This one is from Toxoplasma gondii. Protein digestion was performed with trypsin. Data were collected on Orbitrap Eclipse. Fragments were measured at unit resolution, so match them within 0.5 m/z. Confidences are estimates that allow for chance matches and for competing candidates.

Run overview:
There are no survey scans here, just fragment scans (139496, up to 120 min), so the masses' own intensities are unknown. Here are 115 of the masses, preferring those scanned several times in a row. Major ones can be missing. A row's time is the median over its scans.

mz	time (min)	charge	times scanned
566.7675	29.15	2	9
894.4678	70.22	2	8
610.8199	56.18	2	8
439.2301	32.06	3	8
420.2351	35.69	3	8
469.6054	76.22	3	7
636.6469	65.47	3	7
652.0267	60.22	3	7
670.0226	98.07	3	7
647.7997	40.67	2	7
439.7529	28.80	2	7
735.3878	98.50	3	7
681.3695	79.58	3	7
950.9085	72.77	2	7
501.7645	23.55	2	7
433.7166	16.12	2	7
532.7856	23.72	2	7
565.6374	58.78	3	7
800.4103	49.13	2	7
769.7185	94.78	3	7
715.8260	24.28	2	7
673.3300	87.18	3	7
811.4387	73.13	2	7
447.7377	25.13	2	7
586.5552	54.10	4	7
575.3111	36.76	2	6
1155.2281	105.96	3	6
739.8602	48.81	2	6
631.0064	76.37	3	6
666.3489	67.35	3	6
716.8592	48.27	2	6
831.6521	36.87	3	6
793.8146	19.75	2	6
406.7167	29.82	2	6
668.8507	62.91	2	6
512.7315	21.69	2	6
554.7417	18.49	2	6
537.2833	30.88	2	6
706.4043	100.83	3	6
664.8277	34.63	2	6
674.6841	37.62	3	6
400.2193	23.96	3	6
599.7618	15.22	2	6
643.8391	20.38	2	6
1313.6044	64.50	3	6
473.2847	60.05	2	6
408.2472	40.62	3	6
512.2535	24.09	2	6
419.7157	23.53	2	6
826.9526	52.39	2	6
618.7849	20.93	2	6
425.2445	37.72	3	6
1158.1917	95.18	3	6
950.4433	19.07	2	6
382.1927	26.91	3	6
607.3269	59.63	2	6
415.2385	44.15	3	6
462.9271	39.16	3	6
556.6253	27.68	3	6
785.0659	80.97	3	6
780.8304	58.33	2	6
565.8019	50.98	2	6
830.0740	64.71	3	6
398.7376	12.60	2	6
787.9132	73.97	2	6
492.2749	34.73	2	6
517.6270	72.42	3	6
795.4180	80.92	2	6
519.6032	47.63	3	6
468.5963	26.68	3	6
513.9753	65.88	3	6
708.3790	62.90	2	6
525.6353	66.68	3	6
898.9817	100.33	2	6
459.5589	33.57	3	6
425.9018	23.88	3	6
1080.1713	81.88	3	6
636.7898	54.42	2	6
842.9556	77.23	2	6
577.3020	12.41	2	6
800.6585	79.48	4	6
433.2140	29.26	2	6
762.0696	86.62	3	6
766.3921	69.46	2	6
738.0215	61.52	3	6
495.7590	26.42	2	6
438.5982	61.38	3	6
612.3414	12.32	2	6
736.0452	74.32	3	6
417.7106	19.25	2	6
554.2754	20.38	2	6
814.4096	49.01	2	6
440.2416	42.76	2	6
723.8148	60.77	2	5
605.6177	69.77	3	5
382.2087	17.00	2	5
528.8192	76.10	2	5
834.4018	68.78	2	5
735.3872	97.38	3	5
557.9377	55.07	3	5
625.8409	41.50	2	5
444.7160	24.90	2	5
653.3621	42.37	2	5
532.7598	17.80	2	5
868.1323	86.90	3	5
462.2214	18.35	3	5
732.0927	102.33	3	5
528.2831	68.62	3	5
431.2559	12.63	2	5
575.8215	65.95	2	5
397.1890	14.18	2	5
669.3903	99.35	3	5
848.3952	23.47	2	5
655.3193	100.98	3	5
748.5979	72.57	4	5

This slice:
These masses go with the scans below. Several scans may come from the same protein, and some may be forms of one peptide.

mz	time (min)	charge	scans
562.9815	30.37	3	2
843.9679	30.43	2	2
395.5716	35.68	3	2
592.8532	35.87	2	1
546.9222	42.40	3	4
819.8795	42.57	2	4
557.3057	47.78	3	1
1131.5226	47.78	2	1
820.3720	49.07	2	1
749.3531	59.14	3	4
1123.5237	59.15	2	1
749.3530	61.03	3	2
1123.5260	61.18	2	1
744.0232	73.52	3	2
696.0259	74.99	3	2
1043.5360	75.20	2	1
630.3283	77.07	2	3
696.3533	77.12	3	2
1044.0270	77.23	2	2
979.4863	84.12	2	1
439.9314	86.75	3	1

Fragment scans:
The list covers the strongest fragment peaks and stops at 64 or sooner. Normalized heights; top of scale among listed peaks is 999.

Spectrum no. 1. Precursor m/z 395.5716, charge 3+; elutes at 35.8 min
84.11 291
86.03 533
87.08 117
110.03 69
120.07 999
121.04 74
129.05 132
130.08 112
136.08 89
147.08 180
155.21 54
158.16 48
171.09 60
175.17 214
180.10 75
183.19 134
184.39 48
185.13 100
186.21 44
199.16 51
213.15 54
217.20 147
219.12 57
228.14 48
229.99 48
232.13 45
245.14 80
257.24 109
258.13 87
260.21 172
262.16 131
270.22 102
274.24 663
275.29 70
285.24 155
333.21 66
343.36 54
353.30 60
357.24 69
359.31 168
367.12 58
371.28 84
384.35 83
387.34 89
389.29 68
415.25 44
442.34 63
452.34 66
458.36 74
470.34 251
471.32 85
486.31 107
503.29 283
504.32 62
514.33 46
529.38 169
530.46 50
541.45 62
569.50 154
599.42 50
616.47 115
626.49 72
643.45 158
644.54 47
Peaks accounted for:
* 175.17 = y1 +R
* 274.24 = y2 +V
* 389.29 = y3 +D
* 503.29 = y4 +N
* 616.47 = y5 +L
* 371.28 = b3 +KEL
* 470.34 = b4 +V
* 569.50 = b5 +V
* 285.24 = b5^2+
* 158.16 = y1-17
* 257.24 = y2-17
* 486.31 = y4-17
* 353.30 = b3-18
* 452.34 = b4-18
* 343.36 = a3
* 86.03 = immonium L/I
* 471.32 = b4 13C
* 504.32 = y4 13C
Proposed peptides:
* KELVVLNDVR (confidence 0.99)
Source protein: Cytochrome p450 superfamily protein (TGME49_315770, S8EQL7)

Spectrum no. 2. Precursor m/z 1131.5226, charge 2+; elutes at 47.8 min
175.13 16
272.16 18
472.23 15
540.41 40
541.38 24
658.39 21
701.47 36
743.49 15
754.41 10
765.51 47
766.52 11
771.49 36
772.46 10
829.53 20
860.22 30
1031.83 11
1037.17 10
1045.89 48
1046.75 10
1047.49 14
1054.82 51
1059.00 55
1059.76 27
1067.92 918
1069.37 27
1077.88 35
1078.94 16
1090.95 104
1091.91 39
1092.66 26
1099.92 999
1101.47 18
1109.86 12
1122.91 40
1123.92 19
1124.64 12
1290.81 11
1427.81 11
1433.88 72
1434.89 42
Peaks accounted for:
* 829.53 = y7
* 658.39 = b6
* 771.49 = b7 +L
* 1433.88 = b13
* 754.41 = b7-17
* 772.46 = b7 13C
* 1434.89 = b13 13C
Proposed peptides:
* RDETGVLPYSTVDAM[Oxidation]M[Oxidation]TTSR (confidence 0.90)
Source protein: Cytochrome p450 superfamily protein (TGME49_315770, S8EQL7)

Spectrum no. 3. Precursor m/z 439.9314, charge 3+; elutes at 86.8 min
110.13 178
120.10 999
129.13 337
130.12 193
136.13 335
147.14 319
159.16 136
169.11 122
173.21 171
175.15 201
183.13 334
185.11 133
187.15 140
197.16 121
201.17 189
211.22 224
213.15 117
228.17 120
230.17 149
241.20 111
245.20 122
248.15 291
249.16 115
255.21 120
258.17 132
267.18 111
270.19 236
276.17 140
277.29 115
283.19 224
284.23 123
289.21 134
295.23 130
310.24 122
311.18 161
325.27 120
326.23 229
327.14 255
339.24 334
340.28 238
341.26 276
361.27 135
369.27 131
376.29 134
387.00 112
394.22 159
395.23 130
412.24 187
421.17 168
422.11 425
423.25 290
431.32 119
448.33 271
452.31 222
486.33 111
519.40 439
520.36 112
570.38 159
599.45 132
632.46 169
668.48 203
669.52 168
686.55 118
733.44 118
Peaks accounted for:
* 147.14 = y1 +K
* 248.15 = y2 +T
* 361.27 = y3 +L
* 448.33 = y4 +S
* 519.40 = y5 +A
* 632.46 = y6 +L
* 211.22 = b2 +LP
* 452.31 = b4 +LQ
* 599.45 = b5 +F
* 129.13 = y1-18
* 230.17 = y2-18
* 431.32 = y4-17
* 183.13 = a2
* 120.10 = immonium F
* 520.36 = y5 13C
Proposed peptides:
* LPLQFSLASLTK (confidence 0.99)
Source protein: Cytochrome p450 superfamily protein (TGME49_315770, S8EQL7)

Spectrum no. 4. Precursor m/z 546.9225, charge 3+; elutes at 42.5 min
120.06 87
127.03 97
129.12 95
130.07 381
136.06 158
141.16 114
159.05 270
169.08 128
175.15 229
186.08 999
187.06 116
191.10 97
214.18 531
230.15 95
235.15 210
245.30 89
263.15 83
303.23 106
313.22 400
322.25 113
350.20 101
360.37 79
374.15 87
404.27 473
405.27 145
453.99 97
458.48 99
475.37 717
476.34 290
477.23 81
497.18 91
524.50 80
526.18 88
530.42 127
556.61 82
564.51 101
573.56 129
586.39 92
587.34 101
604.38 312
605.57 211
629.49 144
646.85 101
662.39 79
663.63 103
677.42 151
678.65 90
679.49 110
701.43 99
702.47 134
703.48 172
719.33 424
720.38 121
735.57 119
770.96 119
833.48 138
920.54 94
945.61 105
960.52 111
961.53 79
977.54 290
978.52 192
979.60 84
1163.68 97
Peaks accounted for:
* 175.15 = y1 +R
* 303.23 = y2 +Q
* 404.27 = y3 +T
* 475.37 = y4 +A
* 604.38 = y5 +E
* 833.48 = y7 +ND
* 977.54 = y9 +GS
* 1163.68 = y10 +W
* 214.18 = b2 +NV
* 313.22 = b3 +V
* 662.39 = b5 +YW
* 586.39 = y5-18
* 587.34 = y5-17
* 186.08 = a2
* 701.43 = b6-18 or y6-18
* 719.33 = y6 or b6
* 920.54 = y8 or b8
* 136.06 = immonium Y
* 159.05 = immonium W
* 405.27 = y3 13C
* 978.52 = y9 13C
Proposed peptides:
* NVVYWGSNDEATQR (confidence 0.99)
Source protein: Cytochrome p450 superfamily protein (TGME49_315770, S8EQL7)

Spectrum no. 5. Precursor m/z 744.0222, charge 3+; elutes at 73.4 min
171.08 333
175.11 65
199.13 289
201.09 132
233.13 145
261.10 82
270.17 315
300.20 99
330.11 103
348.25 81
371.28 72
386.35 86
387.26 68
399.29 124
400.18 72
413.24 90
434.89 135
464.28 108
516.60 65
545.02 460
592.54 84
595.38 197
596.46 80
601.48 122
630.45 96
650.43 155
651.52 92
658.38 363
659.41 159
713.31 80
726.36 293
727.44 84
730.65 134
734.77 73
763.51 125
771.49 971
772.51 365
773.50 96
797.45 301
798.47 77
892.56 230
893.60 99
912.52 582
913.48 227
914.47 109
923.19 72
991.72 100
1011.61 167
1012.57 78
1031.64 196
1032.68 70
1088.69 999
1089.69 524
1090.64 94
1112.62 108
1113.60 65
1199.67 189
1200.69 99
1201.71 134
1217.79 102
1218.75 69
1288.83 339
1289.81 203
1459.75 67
Relative to scan 2, this peptide measures about 31.99 Da lighter. Shared peaks include scan 2's b6 and b7. Moved by the same mass: that scan's y7 to 797.45.
Peaks accounted for:
* 175.11 = y1 +R
* 464.28 = y4 +TTS
* 595.38 = y5 +M
* 726.36 = y6 +M
* 797.45 = y7 +A
* 399.29 = y7^2+
* 912.52 = y8 +D
* 1011.61 = y9 +V
* 1112.62 = y10 +T
* 1199.67 = y11 +S
* 1459.75 = y13 +PY
* 730.65 = y13^2+
* 201.09 = b3^2+ +RDE
* 658.38 = b6 +TGV
* 771.49 = b7 +L
* 386.35 = b7^2+
* 434.89 = b8^2+ +P
* 1031.64 = b9 +Y
* 516.60 = b9^2+
* 1201.71 = b11-18
* 601.48 = b11-18^2+
* 630.45 = a6
* 596.46 = y5 13C
* 659.41 = b6 13C
* 727.44 = y6 13C
* 772.51 = b7 13C
* 798.47 = y7 13C
* 913.48 = y8 13C
* 1012.57 = y9 13C
* 1032.68 = b9 13C
* 1113.60 = y10 13C
* 1200.69 = y11 13C
Proposed peptides:
* RDETGVLPYSTVDAMMTTSR (confidence 0.99)
Source protein: Cytochrome p450 superfamily protein (TGME49_315770, S8EQL7)

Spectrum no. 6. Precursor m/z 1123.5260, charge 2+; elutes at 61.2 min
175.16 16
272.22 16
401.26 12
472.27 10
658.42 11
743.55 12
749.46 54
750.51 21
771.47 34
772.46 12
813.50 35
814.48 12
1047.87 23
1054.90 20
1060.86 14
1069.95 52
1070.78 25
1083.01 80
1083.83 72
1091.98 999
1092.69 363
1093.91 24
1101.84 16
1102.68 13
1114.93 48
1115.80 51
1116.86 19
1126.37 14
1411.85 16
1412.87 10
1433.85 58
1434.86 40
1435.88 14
Peaks accounted for:
* 175.16 = y1 +R
* 813.50 = y7
* 272.22 = b2 +RD
* 401.26 = b3 +E
* 658.42 = b6 +TGV
* 771.47 = b7 +L
* 1433.85 = b13
* 772.46 = b7 13C
* 814.48 = y7 13C
* 1434.86 = b13 13C
Proposed peptides:
* RDETGVLPYSTVDAMM[Oxidation]TTSR (confidence 0.45)
* RDETGVLPYSTVDAM[Oxidation]MTTSR (confidence 0.45)
Too few site-determining ions to place the modification firmly.
Source protein: Cytochrome p450 superfamily protein (TGME49_315770, S8EQL7)

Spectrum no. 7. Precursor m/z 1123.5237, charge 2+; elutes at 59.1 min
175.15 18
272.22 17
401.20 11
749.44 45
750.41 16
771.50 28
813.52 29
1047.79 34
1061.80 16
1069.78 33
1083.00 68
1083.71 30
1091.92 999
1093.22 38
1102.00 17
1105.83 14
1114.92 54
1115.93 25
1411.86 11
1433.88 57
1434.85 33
Peaks accounted for:
* 175.15 = y1 +R
* 813.52 = y7
* 272.22 = b2 +RD
* 401.20 = b3 +E
* 771.50 = b7
* 1433.88 = b13
* 1434.85 = b13 13C
Proposed peptides:
* RDETGVLPYSTVDAMM[Oxidation]TTSR (confidence 0.45)
* RDETGVLPYSTVDAM[Oxidation]MTTSR (confidence 0.40)
Too few site-determining ions to place the modification firmly.
Source protein: Cytochrome p450 superfamily protein (TGME49_315770, S8EQL7)

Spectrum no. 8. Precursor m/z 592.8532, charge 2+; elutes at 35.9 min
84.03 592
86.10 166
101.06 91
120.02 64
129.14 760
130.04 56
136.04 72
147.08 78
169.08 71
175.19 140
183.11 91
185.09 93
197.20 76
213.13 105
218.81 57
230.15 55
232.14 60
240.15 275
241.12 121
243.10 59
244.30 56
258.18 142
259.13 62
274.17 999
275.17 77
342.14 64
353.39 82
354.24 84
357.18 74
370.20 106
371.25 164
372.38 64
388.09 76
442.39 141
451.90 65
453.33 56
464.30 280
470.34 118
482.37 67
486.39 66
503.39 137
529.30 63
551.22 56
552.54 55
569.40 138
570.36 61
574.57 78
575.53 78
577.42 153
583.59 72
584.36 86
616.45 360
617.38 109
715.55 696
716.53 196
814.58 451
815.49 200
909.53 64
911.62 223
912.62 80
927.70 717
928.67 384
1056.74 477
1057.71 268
The same neutral mass as scan 1, in a different charge state and at about the same time. The peaks in common include that scan's b4, b5, y1, y2, y4 and y5.
Peaks accounted for:
* 175.19 = y1 +R
* 274.17 = y2 +V
* 503.39 = y4 +ND
* 616.45 = y5 +L
* 715.55 = y6 +V
* 814.58 = y7 +V
* 927.70 = y8 +L
* 464.30 = y8^2+
* 1056.74 = y9 +E
* 258.18 = b2 +KE
* 470.34 = b4 +LV
* 569.40 = b5 +V
* 911.62 = b8 +LND
* 486.39 = y4-17
* 240.15 = b2-18
* 353.39 = b3-18
* 354.24 = b3-17
* 453.33 = b4-17
* 552.54 = b5-17
* 101.06 = a1
* 230.15 = a2
* 442.39 = a4
* 371.25 = b3 or y3-18
* 86.10 = immonium L/I
* 570.36 = b5 13C
* 617.38 = y5 13C
* 716.53 = y6 13C
* 815.49 = y7 13C
* 912.62 = b8 13C
* 928.67 = y8 13C
* 1057.71 = y9 13C
Proposed peptides:
* KELVVLNDVR (confidence 0.99)
Source protein: Cytochrome p450 superfamily protein (TGME49_315770, S8EQL7)

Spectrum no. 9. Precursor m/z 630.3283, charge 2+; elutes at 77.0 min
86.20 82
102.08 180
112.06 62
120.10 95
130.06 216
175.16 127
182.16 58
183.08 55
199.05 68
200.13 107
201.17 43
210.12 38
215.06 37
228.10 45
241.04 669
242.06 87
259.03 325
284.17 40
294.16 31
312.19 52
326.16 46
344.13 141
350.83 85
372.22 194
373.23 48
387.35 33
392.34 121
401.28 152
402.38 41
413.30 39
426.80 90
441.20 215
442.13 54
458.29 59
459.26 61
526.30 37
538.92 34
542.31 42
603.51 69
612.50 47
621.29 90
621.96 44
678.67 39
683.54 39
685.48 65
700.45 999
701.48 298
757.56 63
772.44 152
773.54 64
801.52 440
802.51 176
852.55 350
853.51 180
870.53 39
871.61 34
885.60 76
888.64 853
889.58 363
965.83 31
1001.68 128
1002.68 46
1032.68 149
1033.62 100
Peaks accounted for:
* 175.16 = y1 +R
* 401.28 = y3 +LL
* 603.51 = y5 +SD
* 700.45 = y6 +P
* 350.83 = y6^2+
* 801.52 = y7 +T
* 888.64 = y8 +S
* 1001.68 = y9 +L
* 130.06 = b1 +[Acetyl]-S
* 259.03 = b2 +E
* 372.22 = b3 +L
* 459.26 = b4 +S
* 392.34 = y7-18^2+
* 870.53 = y8-18
* 241.04 = b2-18
* 441.20 = b4-18
* 542.31 = b5-18
* 102.08 = a1
* 344.13 = a3
* 621.29 = p-18^2+
* 86.20 = immonium L/I
* 373.23 = b3 13C
* 402.38 = y3 13C
* 442.13 = b4-18 13C
* 701.48 = y6 13C
* 802.51 = y7 13C
* 889.58 = y8 13C
* 1002.68 = y9 13C
Proposed peptides:
* [Acetyl]-SELSTPSDLLR (confidence 0.99)
Source protein: Cytochrome p450 superfamily protein (TGME49_315770, S8EQL7)

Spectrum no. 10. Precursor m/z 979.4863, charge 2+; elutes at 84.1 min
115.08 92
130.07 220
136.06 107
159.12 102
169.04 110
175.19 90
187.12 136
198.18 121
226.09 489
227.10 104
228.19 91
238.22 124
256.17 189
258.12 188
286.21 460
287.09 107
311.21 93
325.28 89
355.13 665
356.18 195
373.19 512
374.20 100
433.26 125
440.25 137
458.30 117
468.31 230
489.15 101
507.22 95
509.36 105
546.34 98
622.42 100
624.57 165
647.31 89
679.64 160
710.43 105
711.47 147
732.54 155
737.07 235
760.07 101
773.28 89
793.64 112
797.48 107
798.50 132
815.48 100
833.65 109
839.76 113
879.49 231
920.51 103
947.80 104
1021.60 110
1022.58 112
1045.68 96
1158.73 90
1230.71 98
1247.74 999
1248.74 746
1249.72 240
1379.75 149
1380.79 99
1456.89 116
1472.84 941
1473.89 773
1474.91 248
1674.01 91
Peaks accounted for:
* 433.26 = y4
* 546.34 = y5 +L
* 732.54 = y6 +W
* 833.65 = y7 +T
* 920.51 = y8 +S
* 1021.60 = y9 +T
* 1247.74 = y11 +PE
* 624.57 = y11^2+
* 1472.84 = y13 +PQ
* 737.07 = y13^2+
* 793.64 = y14^2+ +L
* 286.21 = b2 +VW
* 373.19 = b3 +S
* 711.47 = b6 +LPQ
* 815.48 = y7-18
* 1230.71 = y11-17
* 355.13 = b3-18
* 468.31 = b4-18
* 258.12 = a2
* 458.30 = a4
* 159.12 = immonium W
* 356.18 = b3-18 13C
* 374.20 = b3 13C
* 1248.74 = y11 13C
* 1473.89 = y13 13C
Proposed peptides:
* VWSLPQPETSTWLNGDK (confidence 0.99)
Source protein: Cytochrome p450 superfamily protein (TGME49_315770, S8EQL7)

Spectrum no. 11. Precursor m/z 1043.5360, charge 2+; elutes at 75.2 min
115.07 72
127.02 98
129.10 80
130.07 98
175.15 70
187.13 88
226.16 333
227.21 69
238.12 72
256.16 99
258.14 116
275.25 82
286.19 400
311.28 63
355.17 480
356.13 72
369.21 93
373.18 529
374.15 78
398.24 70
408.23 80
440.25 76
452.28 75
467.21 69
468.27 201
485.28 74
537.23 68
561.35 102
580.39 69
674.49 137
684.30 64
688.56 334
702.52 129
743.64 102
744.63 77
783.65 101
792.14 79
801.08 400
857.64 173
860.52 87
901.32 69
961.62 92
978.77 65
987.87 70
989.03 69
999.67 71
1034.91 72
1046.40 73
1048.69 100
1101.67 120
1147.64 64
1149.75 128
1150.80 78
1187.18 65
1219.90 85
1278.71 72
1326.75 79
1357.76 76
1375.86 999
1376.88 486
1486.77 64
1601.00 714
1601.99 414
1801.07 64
Relative to scan 10, this peptide measures about 128.10 Da heavier. The peaks in common include that scan's b2 and b3. Shifted by that mass: that scan's y4 to 561.35 (y5 here), y5 to 674.49 (y6 here), y6 to 860.52 (y7 here), y7 to 961.62 (y8 here), y8 to 1048.69 (y9 here).
Peaks accounted for:
* 275.25 = y2 +KK
* 561.35 = y5 +NGD
* 674.49 = y6 +L
* 860.52 = y7 +W
* 961.62 = y8 +T
* 1048.69 = y9 +S
* 1149.75 = y10 +T
* 1278.71 = y11 +E
* 1375.86 = y12 +P
* 688.56 = y12^2+
* 1601.00 = y14 +PQ
* 801.08 = y14^2+
* 857.64 = y15^2+ +L
* 1801.07 = y16 +S
* 901.32 = y16^2+
* 286.19 = b2 +VW
* 373.18 = b3 +S
* 129.10 = y1-18
* 130.07 = y1-17
* 1357.76 = y12-18
* 1486.77 = y13-17
* 743.64 = y13-18^2+
* 792.14 = y14-18^2+
* 355.17 = b3-18
* 468.27 = b4-18
* 258.14 = a2
* 356.13 = b3-18 13C
* 374.15 = b3 13C
* 1150.80 = y10 13C
* 1376.88 = y12 13C
* 1601.99 = y14 13C
Proposed peptides:
* VWSLPQPETSTWLNGDKK (confidence 0.99)
Source protein: Cytochrome p450 superfamily protein (TGME49_315770, S8EQL7)

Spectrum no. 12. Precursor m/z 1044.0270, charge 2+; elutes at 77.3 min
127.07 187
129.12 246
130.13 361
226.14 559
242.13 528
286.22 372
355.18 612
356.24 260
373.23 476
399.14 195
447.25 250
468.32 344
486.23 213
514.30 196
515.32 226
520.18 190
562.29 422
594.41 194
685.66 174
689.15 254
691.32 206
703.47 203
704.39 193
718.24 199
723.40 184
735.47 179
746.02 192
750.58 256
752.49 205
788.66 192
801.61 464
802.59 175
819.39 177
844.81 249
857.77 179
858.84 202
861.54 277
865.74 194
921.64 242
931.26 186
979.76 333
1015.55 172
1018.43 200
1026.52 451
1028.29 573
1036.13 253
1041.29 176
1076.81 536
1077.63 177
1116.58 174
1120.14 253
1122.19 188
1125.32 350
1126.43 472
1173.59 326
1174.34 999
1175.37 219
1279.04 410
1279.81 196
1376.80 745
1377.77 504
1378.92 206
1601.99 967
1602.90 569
Against scan 10, this peptide measures about 129.08 Da heavier. Shared peaks include that scan's b2 and b3. Shifted by that mass, divided by the ion's charge: that scan's y4 to 562.29 (y5 here), y6 to 861.54 (y7 here), y11 to 1376.80 (y12 here), y11^2+ to 689.15 (y12^2+ here), y13 to 1601.99 (y14 here).
Peaks accounted for:
* 447.25 = y4
* 562.29 = y5 +N[Deamidated]
* 861.54 = y7 +WL
* 1376.80 = y12
* 689.15 = y12^2+
* 1601.99 = y14 +PQ
* 801.61 = y14^2+
* 286.22 = b2 +VW
* 373.23 = b3 +S
* 486.23 = b4 +L
* 129.12 = y1-18
* 355.18 = b3-18
* 468.32 = b4-18
* 1377.77 = y12 13C
* 1602.90 = y14 13C
Proposed peptides:
* VWSLPQPETSTWLN[Deamidated]GDKK (confidence 0.95)
Source protein: Cytochrome p450 superfamily protein (TGME49_315770, S8EQL7)

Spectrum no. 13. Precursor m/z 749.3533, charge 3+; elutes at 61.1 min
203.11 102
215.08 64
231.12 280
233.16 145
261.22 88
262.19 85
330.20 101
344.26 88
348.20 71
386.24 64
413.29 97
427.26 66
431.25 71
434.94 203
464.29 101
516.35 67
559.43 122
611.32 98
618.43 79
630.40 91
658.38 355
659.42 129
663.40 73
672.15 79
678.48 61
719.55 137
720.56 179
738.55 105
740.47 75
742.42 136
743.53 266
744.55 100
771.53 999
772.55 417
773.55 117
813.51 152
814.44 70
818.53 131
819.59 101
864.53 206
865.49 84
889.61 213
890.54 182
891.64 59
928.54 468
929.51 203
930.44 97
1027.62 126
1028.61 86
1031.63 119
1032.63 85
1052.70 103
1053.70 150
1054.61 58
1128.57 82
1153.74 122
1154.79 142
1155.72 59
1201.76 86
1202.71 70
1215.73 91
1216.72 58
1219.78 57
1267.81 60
Compared with scan 2, this peptide measures about 15.99 Da lighter. Shared peaks include that scan's b6 and b7. Shifted by that mass: scan 2's y7 to 813.51.
Peaks accounted for:
* 464.29 = y4
* 611.32 = y5 +M[Oxidation]
* 742.42 = y6 +M
* 813.51 = y7 +A
* 928.54 = y8 +D
* 1027.62 = y9 +V
* 1128.57 = y10 +T
* 1215.73 = y11 +S
* 738.55 = y13^2+ +PY
* 559.43 = b5
* 658.38 = b6 +V
* 771.53 = b7 +L
* 386.24 = b7^2+
* 434.94 = b8^2+ +P
* 1031.63 = b9 +Y
* 516.35 = b9^2+
* 1219.78 = b11 +ST
* 818.53 = b15^2+
* 1201.76 = b11-18
* 630.40 = a6
* 659.42 = b6 13C
* 772.55 = b7 13C
* 814.44 = y7 13C
* 929.51 = y8 13C
* 1028.61 = y9 13C
* 1032.63 = b9 13C
* 1216.72 = y11 13C
Proposed peptides:
* RDETGVLPYSTVDAMM[Oxidation]TTSR (confidence 0.95)
Source protein: Cytochrome p450 superfamily protein (TGME49_315770, S8EQL7)

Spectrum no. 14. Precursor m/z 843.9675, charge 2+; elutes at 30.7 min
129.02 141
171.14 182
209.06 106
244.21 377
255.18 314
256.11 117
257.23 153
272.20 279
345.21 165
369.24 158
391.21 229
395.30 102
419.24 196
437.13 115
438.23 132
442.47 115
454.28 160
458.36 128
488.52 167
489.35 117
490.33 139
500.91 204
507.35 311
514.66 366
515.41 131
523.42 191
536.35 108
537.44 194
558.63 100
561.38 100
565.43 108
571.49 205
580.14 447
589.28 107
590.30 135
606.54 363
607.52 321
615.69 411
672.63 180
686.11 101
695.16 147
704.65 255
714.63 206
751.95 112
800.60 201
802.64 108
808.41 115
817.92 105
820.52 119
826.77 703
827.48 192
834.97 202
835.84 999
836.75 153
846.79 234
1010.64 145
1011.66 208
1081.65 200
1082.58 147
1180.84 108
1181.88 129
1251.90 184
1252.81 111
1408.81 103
Peaks accounted for:
* 244.21 = y2 +PK
* 345.21 = y3 +T
* 458.36 = y4 +L
* 1010.64 = y10
* 1081.65 = y11 +A
* 1180.84 = y12 +V
* 1251.90 = y13 +A
* 695.16 = y14^2+ +H
* 507.35 = b5
* 606.54 = b6 +V
* 523.42 = b11^2+
* 580.14 = b12^2+ +L
* 615.69 = b13^2+ +A
* 419.24 = b4-17
* 490.33 = b5-17
* 589.28 = b6-17
* 834.97 = p-18^2+
* 835.84 = p-17^2+
* 1082.58 = y11 13C
* 1252.81 = y13 13C
Proposed peptides:
* QGLHAVASSGHLALTPK (confidence 0.99)
Source protein: Cytochrome p450 superfamily protein (TGME49_315770, S8EQL7)

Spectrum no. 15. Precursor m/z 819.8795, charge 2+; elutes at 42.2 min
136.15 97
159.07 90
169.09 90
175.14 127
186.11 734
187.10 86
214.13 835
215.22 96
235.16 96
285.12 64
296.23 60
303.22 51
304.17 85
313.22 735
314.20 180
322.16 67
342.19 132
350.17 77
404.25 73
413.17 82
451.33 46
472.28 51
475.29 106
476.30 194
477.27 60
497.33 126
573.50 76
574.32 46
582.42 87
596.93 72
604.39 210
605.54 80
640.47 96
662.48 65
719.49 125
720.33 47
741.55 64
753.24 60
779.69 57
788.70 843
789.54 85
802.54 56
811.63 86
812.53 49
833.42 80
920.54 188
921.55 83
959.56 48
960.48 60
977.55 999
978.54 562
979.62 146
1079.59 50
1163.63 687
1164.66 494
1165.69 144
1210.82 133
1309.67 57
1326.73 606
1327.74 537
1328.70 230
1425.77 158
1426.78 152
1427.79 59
Same neutral mass as scan 4, in a different charge state and at about the same time. The peaks in common include scan 4's y1, y2, y3, y4, y5, y7, y9 and y10.
Peaks accounted for:
* 175.14 = y1 +R
* 303.22 = y2 +Q
* 404.25 = y3 +T
* 475.29 = y4 +A
* 604.39 = y5 +E
* 833.42 = y7 +ND
* 977.55 = y9 +GS
* 1163.63 = y10 +W
* 582.42 = y10^2+
* 1326.73 = y11 +Y
* 1425.77 = y12 +V
* 214.13 = b2 +NV
* 313.22 = b3 +V
* 476.30 = b4 +Y
* 662.48 = b5 +W
* 959.56 = y9-18
* 960.48 = y9-17
* 573.50 = y10-18^2+
* 1309.67 = y11-17
* 296.23 = b3-17
* 186.11 = a2
* 719.49 = y6 or b6
* 920.54 = y8 or b8
* 136.15 = immonium Y
* 159.07 = immonium W
* 477.27 = b4 13C
* 605.54 = y5 13C
* 978.54 = y9 13C
* 1327.74 = y11 13C
* 1426.78 = y12 13C
Proposed peptides:
* NVVYWGSNDEATQR (confidence 0.99)
Source protein: Cytochrome p450 superfamily protein (TGME49_315770, S8EQL7)

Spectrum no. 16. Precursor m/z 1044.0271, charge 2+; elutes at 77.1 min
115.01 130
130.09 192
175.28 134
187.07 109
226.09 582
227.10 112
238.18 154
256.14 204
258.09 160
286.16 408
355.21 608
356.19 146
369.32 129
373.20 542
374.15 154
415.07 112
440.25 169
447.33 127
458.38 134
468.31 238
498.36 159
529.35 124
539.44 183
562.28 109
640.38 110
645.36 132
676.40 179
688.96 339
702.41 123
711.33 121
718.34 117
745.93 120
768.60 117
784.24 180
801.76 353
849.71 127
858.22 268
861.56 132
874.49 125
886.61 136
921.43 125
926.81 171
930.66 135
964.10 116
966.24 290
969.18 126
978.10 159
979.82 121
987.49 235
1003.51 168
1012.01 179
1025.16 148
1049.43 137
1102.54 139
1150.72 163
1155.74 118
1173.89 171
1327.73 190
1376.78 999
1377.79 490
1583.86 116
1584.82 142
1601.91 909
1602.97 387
The same precursor as scan 12 and at about the same time. The peaks in common include scan 12's b3, y4, y5, y7, y12, y12^2+, y14 and y14^2+.
Peaks accounted for:
* 447.33 = y4
* 562.28 = y5 +N[Deamidated]
* 861.56 = y7 +WL
* 1049.43 = y9 +ST
* 1150.72 = y10 +T
* 640.38 = y11^2+ +E
* 1376.78 = y12 +P
* 688.96 = y12^2+
* 1601.91 = y14 +PQ
* 801.76 = y14^2+
* 858.22 = y15^2+ +L
* 286.16 = b2 +VW
* 373.20 = b3 +S
* 711.33 = b6 +LPQ
* 130.09 = y1-17
* 1583.86 = y14-18
* 1584.82 = y14-17
* 355.21 = b3-18
* 468.31 = b4-18
* 458.38 = a4
* 258.09 = a2 or y2-17
* 356.19 = b3-18 13C
* 374.15 = b3 13C
* 1377.79 = y12 13C
* 1602.97 = y14 13C
Proposed peptides:
* VWSLPQPETSTWLN[Deamidated]GDKK (confidence 0.98)
Source protein: Cytochrome p450 superfamily protein (TGME49_315770, S8EQL7)

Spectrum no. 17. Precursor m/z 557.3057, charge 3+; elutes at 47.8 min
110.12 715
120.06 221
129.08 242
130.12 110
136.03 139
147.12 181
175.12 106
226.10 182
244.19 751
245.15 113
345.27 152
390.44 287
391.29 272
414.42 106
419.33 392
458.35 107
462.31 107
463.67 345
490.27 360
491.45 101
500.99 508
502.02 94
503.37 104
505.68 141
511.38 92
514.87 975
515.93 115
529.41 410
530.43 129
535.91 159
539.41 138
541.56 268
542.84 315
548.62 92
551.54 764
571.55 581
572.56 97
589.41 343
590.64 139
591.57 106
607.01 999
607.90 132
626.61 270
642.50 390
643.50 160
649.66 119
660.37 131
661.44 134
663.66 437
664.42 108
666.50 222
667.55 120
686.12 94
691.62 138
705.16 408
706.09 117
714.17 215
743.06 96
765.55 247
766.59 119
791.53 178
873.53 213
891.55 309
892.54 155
Against scan 14, this peptide measures about 17.03 Da lighter. The peaks in common include scan 14's y2, y3 and y4. Moved by the same mass, divided by the ion's charge: that scan's b5 to 490.27, b6 to 589.41, b11^2+ to 514.87, b12^2+ to 571.55, b13^2+ to 607.01.
Peaks accounted for:
* 147.12 = y1 +K
* 244.19 = y2 +P
* 345.27 = y3 +T
* 458.35 = y4 +L
* 529.41 = y5 +A
* 642.50 = y6 +L
* 390.44 = y7^2+ +H
* 541.56 = y11^2+
* 626.61 = y13^2+ +AV
* 463.67 = y14^3+ +H
* 490.27 = b5
* 589.41 = b6 +V
* 660.37 = b7 +A
* 891.55 = b10 +SSG
* 514.87 = b11^2+ +H
* 571.55 = b12^2+ +L
* 607.01 = b13^2+ +A
* 663.66 = b14^2+ +L
* 714.17 = b15^2+ +T
* 511.38 = y5-18
* 873.53 = b10-18
* 705.16 = b15-18^2+
* 462.31 = y9^2+ or a5
* 551.54 = p-18^3+
* 110.12 = immonium H
* 491.45 = b5 13C
* 530.43 = y5 13C
* 643.50 = y6 13C
* 892.54 = b10 13C
Proposed peptides:
* [Gln->pyro-Glu]-QGLHAVASSGHLALTPK (confidence 0.99)
Source protein: Cytochrome p450 superfamily protein (TGME49_315770, S8EQL7)

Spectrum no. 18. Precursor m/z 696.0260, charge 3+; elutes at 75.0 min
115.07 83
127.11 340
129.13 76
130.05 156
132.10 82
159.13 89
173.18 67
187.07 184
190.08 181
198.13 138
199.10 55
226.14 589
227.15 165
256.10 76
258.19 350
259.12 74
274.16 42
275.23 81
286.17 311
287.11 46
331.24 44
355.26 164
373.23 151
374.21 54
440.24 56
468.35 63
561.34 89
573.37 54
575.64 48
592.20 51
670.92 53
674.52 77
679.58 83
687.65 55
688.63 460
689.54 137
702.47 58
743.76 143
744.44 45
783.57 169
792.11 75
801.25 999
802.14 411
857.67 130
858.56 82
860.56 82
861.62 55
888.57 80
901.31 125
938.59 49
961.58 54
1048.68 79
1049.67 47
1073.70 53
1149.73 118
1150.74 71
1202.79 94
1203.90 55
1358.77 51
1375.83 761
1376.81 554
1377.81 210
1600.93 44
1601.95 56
Same neutral mass as scan 11, at another charge and at about the same time. Shared peaks include scan 11's y9, y10, y12, y12^2+, y14, y14^2+, y15^2+ and y16^2+.
Peaks accounted for:
* 275.23 = y2 +KK
* 561.34 = y5 +NGD
* 674.52 = y6 +L
* 860.56 = y7 +W
* 961.58 = y8 +T
* 1048.68 = y9 +S
* 1149.73 = y10 +T
* 575.64 = y10^2+
* 1375.83 = y12 +PE
* 688.63 = y12^2+
* 1600.93 = y14 +PQ
* 801.25 = y14^2+
* 857.67 = y15^2+ +L
* 901.31 = y16^2+ +S
* 286.17 = b2 +VW
* 373.23 = b3 +S
* 129.13 = y1-18
* 130.05 = y1-17
* 1358.77 = y12-17
* 679.58 = y12-18^2+
* 792.11 = y14-18^2+
* 355.26 = b3-18
* 468.35 = b4-18
* 258.19 = a2
* 159.13 = immonium W
* 374.21 = b3 13C
* 861.62 = y7 13C
* 1049.67 = y9 13C
* 1150.74 = y10 13C
* 1376.81 = y12 13C
Proposed peptides:
* VWSLPQPETSTWLNGDKK (confidence 0.99)
Source protein: Cytochrome p450 superfamily protein (TGME49_315770, S8EQL7)

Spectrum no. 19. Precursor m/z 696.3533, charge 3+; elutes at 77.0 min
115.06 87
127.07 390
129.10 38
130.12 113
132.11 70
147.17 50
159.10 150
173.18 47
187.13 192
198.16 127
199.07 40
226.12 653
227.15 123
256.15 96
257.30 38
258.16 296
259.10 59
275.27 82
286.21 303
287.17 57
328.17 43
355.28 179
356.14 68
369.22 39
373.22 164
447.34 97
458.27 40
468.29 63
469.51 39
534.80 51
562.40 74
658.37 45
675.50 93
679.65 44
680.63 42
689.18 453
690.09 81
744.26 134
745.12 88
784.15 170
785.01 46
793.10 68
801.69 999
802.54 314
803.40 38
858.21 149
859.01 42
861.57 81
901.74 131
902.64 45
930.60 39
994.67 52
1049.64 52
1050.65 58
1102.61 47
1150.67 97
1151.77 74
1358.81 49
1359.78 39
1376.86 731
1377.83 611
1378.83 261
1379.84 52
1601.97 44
The same neutral mass as scan 12, in a different charge state and at about the same time. Recurring here: that scan's b3, y4, y5, y7, y12, y12^2+, y14 and y14^2+.
Peaks accounted for:
* 147.17 = y1 +K
* 275.27 = y2 +K
* 447.34 = y4 +GD
* 562.40 = y5 +N[Deamidated]
* 675.50 = y6 +L
* 861.57 = y7 +W
* 1049.64 = y9 +ST
* 1150.67 = y10 +T
* 1376.86 = y12 +PE
* 689.18 = y12^2+
* 1601.97 = y14 +PQ
* 801.69 = y14^2+
* 534.80 = y14^3+
* 858.21 = y15^2+ +L
* 901.74 = y16^2+ +S
* 994.67 = y17^2+ +W
* 286.21 = b2 +VW
* 373.22 = b3 +S
* 187.13 = b3^2+
* 130.12 = y1-17
* 658.37 = y6-17
* 1358.81 = y12-18
* 355.28 = b3-18
* 468.29 = b4-18
* 258.16 = a2 or y2-17
* 744.26 = y13-18^2+ or y13-17^2+
* 159.10 = immonium W
* 1151.77 = y10 13C
* 1359.78 = y12-18 13C
* 1377.83 = y12 13C
Proposed peptides:
* VWSLPQPETSTWLN[Deamidated]GDKK (confidence 0.98)
Source protein: Cytochrome p450 superfamily protein (TGME49_315770, S8EQL7)

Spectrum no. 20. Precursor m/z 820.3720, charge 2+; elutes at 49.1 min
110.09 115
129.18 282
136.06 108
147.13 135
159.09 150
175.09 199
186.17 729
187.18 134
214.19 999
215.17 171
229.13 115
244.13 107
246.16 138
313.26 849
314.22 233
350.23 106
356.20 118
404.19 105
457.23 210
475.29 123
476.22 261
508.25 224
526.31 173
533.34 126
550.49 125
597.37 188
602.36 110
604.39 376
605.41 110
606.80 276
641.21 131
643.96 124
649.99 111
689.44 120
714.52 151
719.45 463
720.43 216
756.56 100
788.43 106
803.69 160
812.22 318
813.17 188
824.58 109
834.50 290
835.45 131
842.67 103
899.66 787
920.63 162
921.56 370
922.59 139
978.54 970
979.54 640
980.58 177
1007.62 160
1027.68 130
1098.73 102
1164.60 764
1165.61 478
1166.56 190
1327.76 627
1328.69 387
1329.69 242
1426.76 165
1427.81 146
Compared with scan 4, the neutral mass is about 0.98 Da heavier. Recurring here: that scan's b2, b3, y1, y3, y4 and y5.
Peaks accounted for:
* 175.09 = y1 +R
* 404.19 = y3 +TQ
* 475.29 = y4 +A
* 604.39 = y5 +E
* 834.50 = y7 +N[Deamidated]D
* 978.54 = y9 +GS
* 1164.60 = y10 +W
* 1327.76 = y11 +Y
* 1426.76 = y12 +V
* 214.19 = b2 +NV
* 313.26 = b3 +V
* 476.22 = b4 +Y
* 788.43 = b7-18
* 186.17 = a2
* 719.45 = y6 or b6
* 921.56 = y8 or b8
* 136.06 = immonium Y
* 159.09 = immonium W
* 605.41 = y5 13C
* 835.45 = y7 13C
* 979.54 = y9 13C
* 1328.69 = y11 13C
* 1427.81 = y12 13C
Proposed peptides:
* NVVYWGSN[Deamidated]DEATQR (confidence 0.98)
Source protein: Cytochrome p450 superfamily protein (TGME49_315770, S8EQL7)

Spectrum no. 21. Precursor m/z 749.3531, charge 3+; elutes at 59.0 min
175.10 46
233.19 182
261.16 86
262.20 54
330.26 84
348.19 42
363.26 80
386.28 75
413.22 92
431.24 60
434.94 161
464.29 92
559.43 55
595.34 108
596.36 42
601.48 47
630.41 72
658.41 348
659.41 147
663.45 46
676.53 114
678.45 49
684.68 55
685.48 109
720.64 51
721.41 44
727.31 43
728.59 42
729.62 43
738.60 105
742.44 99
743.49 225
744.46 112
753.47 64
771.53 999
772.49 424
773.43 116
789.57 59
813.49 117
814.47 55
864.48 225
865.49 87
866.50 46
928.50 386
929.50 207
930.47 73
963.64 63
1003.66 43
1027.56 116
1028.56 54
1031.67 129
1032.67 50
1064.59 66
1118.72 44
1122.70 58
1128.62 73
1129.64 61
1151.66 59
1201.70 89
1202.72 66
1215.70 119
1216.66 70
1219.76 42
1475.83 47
The same precursor as scan 13, but 2 min earlier. A modification may sit on another residue here, which would move the fragments between the two sites. Shared peaks include that scan's y4, y6, y7, y8, y9, y10, y11 and y13^2+.
Peaks accounted for:
* 175.10 = y1 +R
* 363.26 = y3 +TS
* 464.29 = y4 +T
* 595.34 = y5 +M
* 742.44 = y6 +M[Oxidation]
* 813.49 = y7 +A
* 928.50 = y8 +D
* 1027.56 = y9 +V
* 1128.62 = y10 +T
* 1215.70 = y11 +S
* 1475.83 = y13 +PY
* 738.60 = y13^2+
* 559.43 = b5
* 658.41 = b6 +V
* 771.53 = b7 +L
* 386.28 = b7^2+
* 434.94 = b8^2+ +P
* 1031.67 = b9 +Y
* 1118.72 = b10 +S
* 1219.76 = b11 +T
* 729.62 = y13-18^2+
* 1201.70 = b11-18
* 601.48 = b11-18^2+
* 630.41 = a6
* 1003.66 = a9
* 596.36 = y5 13C
* 659.41 = b6 13C
* 772.49 = b7 13C
* 814.47 = y7 13C
* 929.50 = y8 13C
* 1028.56 = y9 13C
* 1032.67 = b9 13C
* 1129.64 = y10 13C
* 1216.66 = y11 13C
Proposed peptides:
* RDETGVLPYSTVDAM[Oxidation]MTTSR (confidence 0.85)
* RDETGVLPYSTVDAMM[Oxidation]TTSR (confidence 0.10)
Too few site-determining ions to place the modification firmly.
Source protein: Cytochrome p450 superfamily protein (TGME49_315770, S8EQL7)

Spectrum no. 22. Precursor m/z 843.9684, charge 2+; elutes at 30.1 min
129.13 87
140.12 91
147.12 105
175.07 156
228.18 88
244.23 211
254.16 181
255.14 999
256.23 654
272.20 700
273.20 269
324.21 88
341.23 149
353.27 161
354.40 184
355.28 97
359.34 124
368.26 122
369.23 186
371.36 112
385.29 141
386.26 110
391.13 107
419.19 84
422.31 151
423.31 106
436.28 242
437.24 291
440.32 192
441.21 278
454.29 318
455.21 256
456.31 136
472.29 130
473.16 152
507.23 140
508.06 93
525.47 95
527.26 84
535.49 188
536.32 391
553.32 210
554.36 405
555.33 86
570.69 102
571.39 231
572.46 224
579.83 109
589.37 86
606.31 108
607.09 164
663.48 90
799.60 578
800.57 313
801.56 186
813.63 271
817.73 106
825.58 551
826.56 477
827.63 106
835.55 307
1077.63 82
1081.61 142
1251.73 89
The same precursor as scan 14. The peaks in common include that scan's b5, b6, y2, y11 and y13.
Peaks accounted for:
* 147.12 = y1 +K
* 244.23 = y2 +P
* 1081.61 = y11
* 1251.73 = y13 +AV
* 436.28 = b4
* 507.23 = b5 +A
* 606.31 = b6 +V
* 129.13 = y1-18
* 440.32 = y4-18
* 441.21 = y4-17
* 419.19 = b4-17
* 589.37 = b6-17
Proposed peptides:
* QGLHAVASSGHLALTPK (confidence 0.98)
Source protein: Cytochrome p450 superfamily protein (TGME49_315770, S8EQL7)

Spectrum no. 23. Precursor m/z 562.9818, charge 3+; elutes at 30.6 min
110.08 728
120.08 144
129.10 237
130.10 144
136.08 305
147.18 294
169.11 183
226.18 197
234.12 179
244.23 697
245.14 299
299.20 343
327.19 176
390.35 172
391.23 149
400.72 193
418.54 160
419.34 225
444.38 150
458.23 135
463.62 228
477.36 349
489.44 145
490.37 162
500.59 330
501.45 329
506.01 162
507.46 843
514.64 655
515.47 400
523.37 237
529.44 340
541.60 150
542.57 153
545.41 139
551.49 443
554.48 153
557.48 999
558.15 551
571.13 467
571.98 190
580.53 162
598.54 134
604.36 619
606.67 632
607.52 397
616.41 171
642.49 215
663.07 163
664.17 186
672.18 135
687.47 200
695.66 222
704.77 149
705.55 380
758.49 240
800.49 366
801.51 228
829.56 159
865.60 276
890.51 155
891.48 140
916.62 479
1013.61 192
The same neutral mass as scan 22, in a different charge state. Recurring here: scan 22's b5, y1 and y2.
Peaks accounted for:
* 147.18 = y1 +K
* 244.23 = y2 +P
* 529.44 = y5 +ALT
* 642.49 = y6 +L
* 390.35 = y7^2+ +H
* 506.01 = y10^2+ +SSG
* 541.60 = y11^2+ +A
* 299.20 = b3 +QGL
* 507.46 = b5 +HA
* 523.37 = b11^2+
* 672.18 = b14^2+ +LAL
* 226.18 = y2-18
* 169.11 = b2-17
* 890.51 = b10-18
* 663.07 = b14-18^2+
* 110.08 = immonium H
Proposed peptides:
* QGLHAVASSGHLALTPK (confidence 0.99)
Source protein: Cytochrome p450 superfamily protein (TGME49_315770, S8EQL7)

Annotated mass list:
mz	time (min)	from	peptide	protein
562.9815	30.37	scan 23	QGLHAVASSGHLALTPK	Cytochrome p450 superfamily protein (S8EQL7)
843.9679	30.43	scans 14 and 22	QGLHAVASSGHLALTPK	Cytochrome p450 superfamily protein (S8EQL7)
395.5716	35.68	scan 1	KELVVLNDVR	Cytochrome p450 superfamily protein (S8EQL7)
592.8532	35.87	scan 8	KELVVLNDVR	Cytochrome p450 superfamily protein (S8EQL7)
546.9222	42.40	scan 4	NVVYWGSNDEATQR	Cytochrome p450 superfamily protein (S8EQL7)
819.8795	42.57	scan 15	NVVYWGSNDEATQR	Cytochrome p450 superfamily protein (S8EQL7)
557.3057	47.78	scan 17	[Gln->pyro-Glu]-QGLHAVASSGHLALTPK	Cytochrome p450 superfamily protein (S8EQL7)
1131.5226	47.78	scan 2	RDETGVLPYSTVDAM[Oxidation]M[Oxidation]TTSR	Cytochrome p450 superfamily protein (S8EQL7)
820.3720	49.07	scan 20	NVVYWGSN[Deamidated]DEATQR	Cytochrome p450 superfamily protein (S8EQL7)
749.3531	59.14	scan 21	RDETGVLPYSTVDAM[Oxidation]MTTSR (site uncertain)	Cytochrome p450 superfamily protein (S8EQL7)
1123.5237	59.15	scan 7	RDETGVLPYSTVDAMM[Oxidation]TTSR (site uncertain)	Cytochrome p450 superfamily protein (S8EQL7)
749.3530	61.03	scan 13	RDETGVLPYSTVDAMM[Oxidation]TTSR	Cytochrome p450 superfamily protein (S8EQL7)
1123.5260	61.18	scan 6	RDETGVLPYSTVDAMM[Oxidation]TTSR (site uncertain)	Cytochrome p450 superfamily protein (S8EQL7)
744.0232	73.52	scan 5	RDETGVLPYSTVDAMMTTSR	Cytochrome p450 superfamily protein (S8EQL7)
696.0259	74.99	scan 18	VWSLPQPETSTWLNGDKK	Cytochrome p450 superfamily protein (S8EQL7)
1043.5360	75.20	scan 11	VWSLPQPETSTWLNGDKK	Cytochrome p450 superfamily protein (S8EQL7)
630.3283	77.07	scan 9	[Acetyl]-SELSTPSDLLR	Cytochrome p450 superfamily protein (S8EQL7)
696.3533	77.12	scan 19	VWSLPQPETSTWLN[Deamidated]GDKK	Cytochrome p450 superfamily protein (S8EQL7)
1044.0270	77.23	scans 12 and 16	VWSLPQPETSTWLN[Deamidated]GDKK	Cytochrome p450 superfamily protein (S8EQL7)
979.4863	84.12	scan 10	VWSLPQPETSTWLNGDK	Cytochrome p450 superfamily protein (S8EQL7)
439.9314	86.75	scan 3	LPLQFSLASLTK	Cytochrome p450 superfamily protein (S8EQL7)

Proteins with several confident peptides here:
- Scans 1, 2, 3, 4, 5, 6, 7, 8, 9, 10, 11, 12, 13, 14, 15, 16, 17, 18, 19, 20, 21, 22 and 23: 8 peptides of Cytochrome p450 superfamily protein (TGME49_315770, S8EQL7). These scans cover residues 2-12, 24-37, 69-86, 116-127, 210-219 and 243-279 of its 553 residues.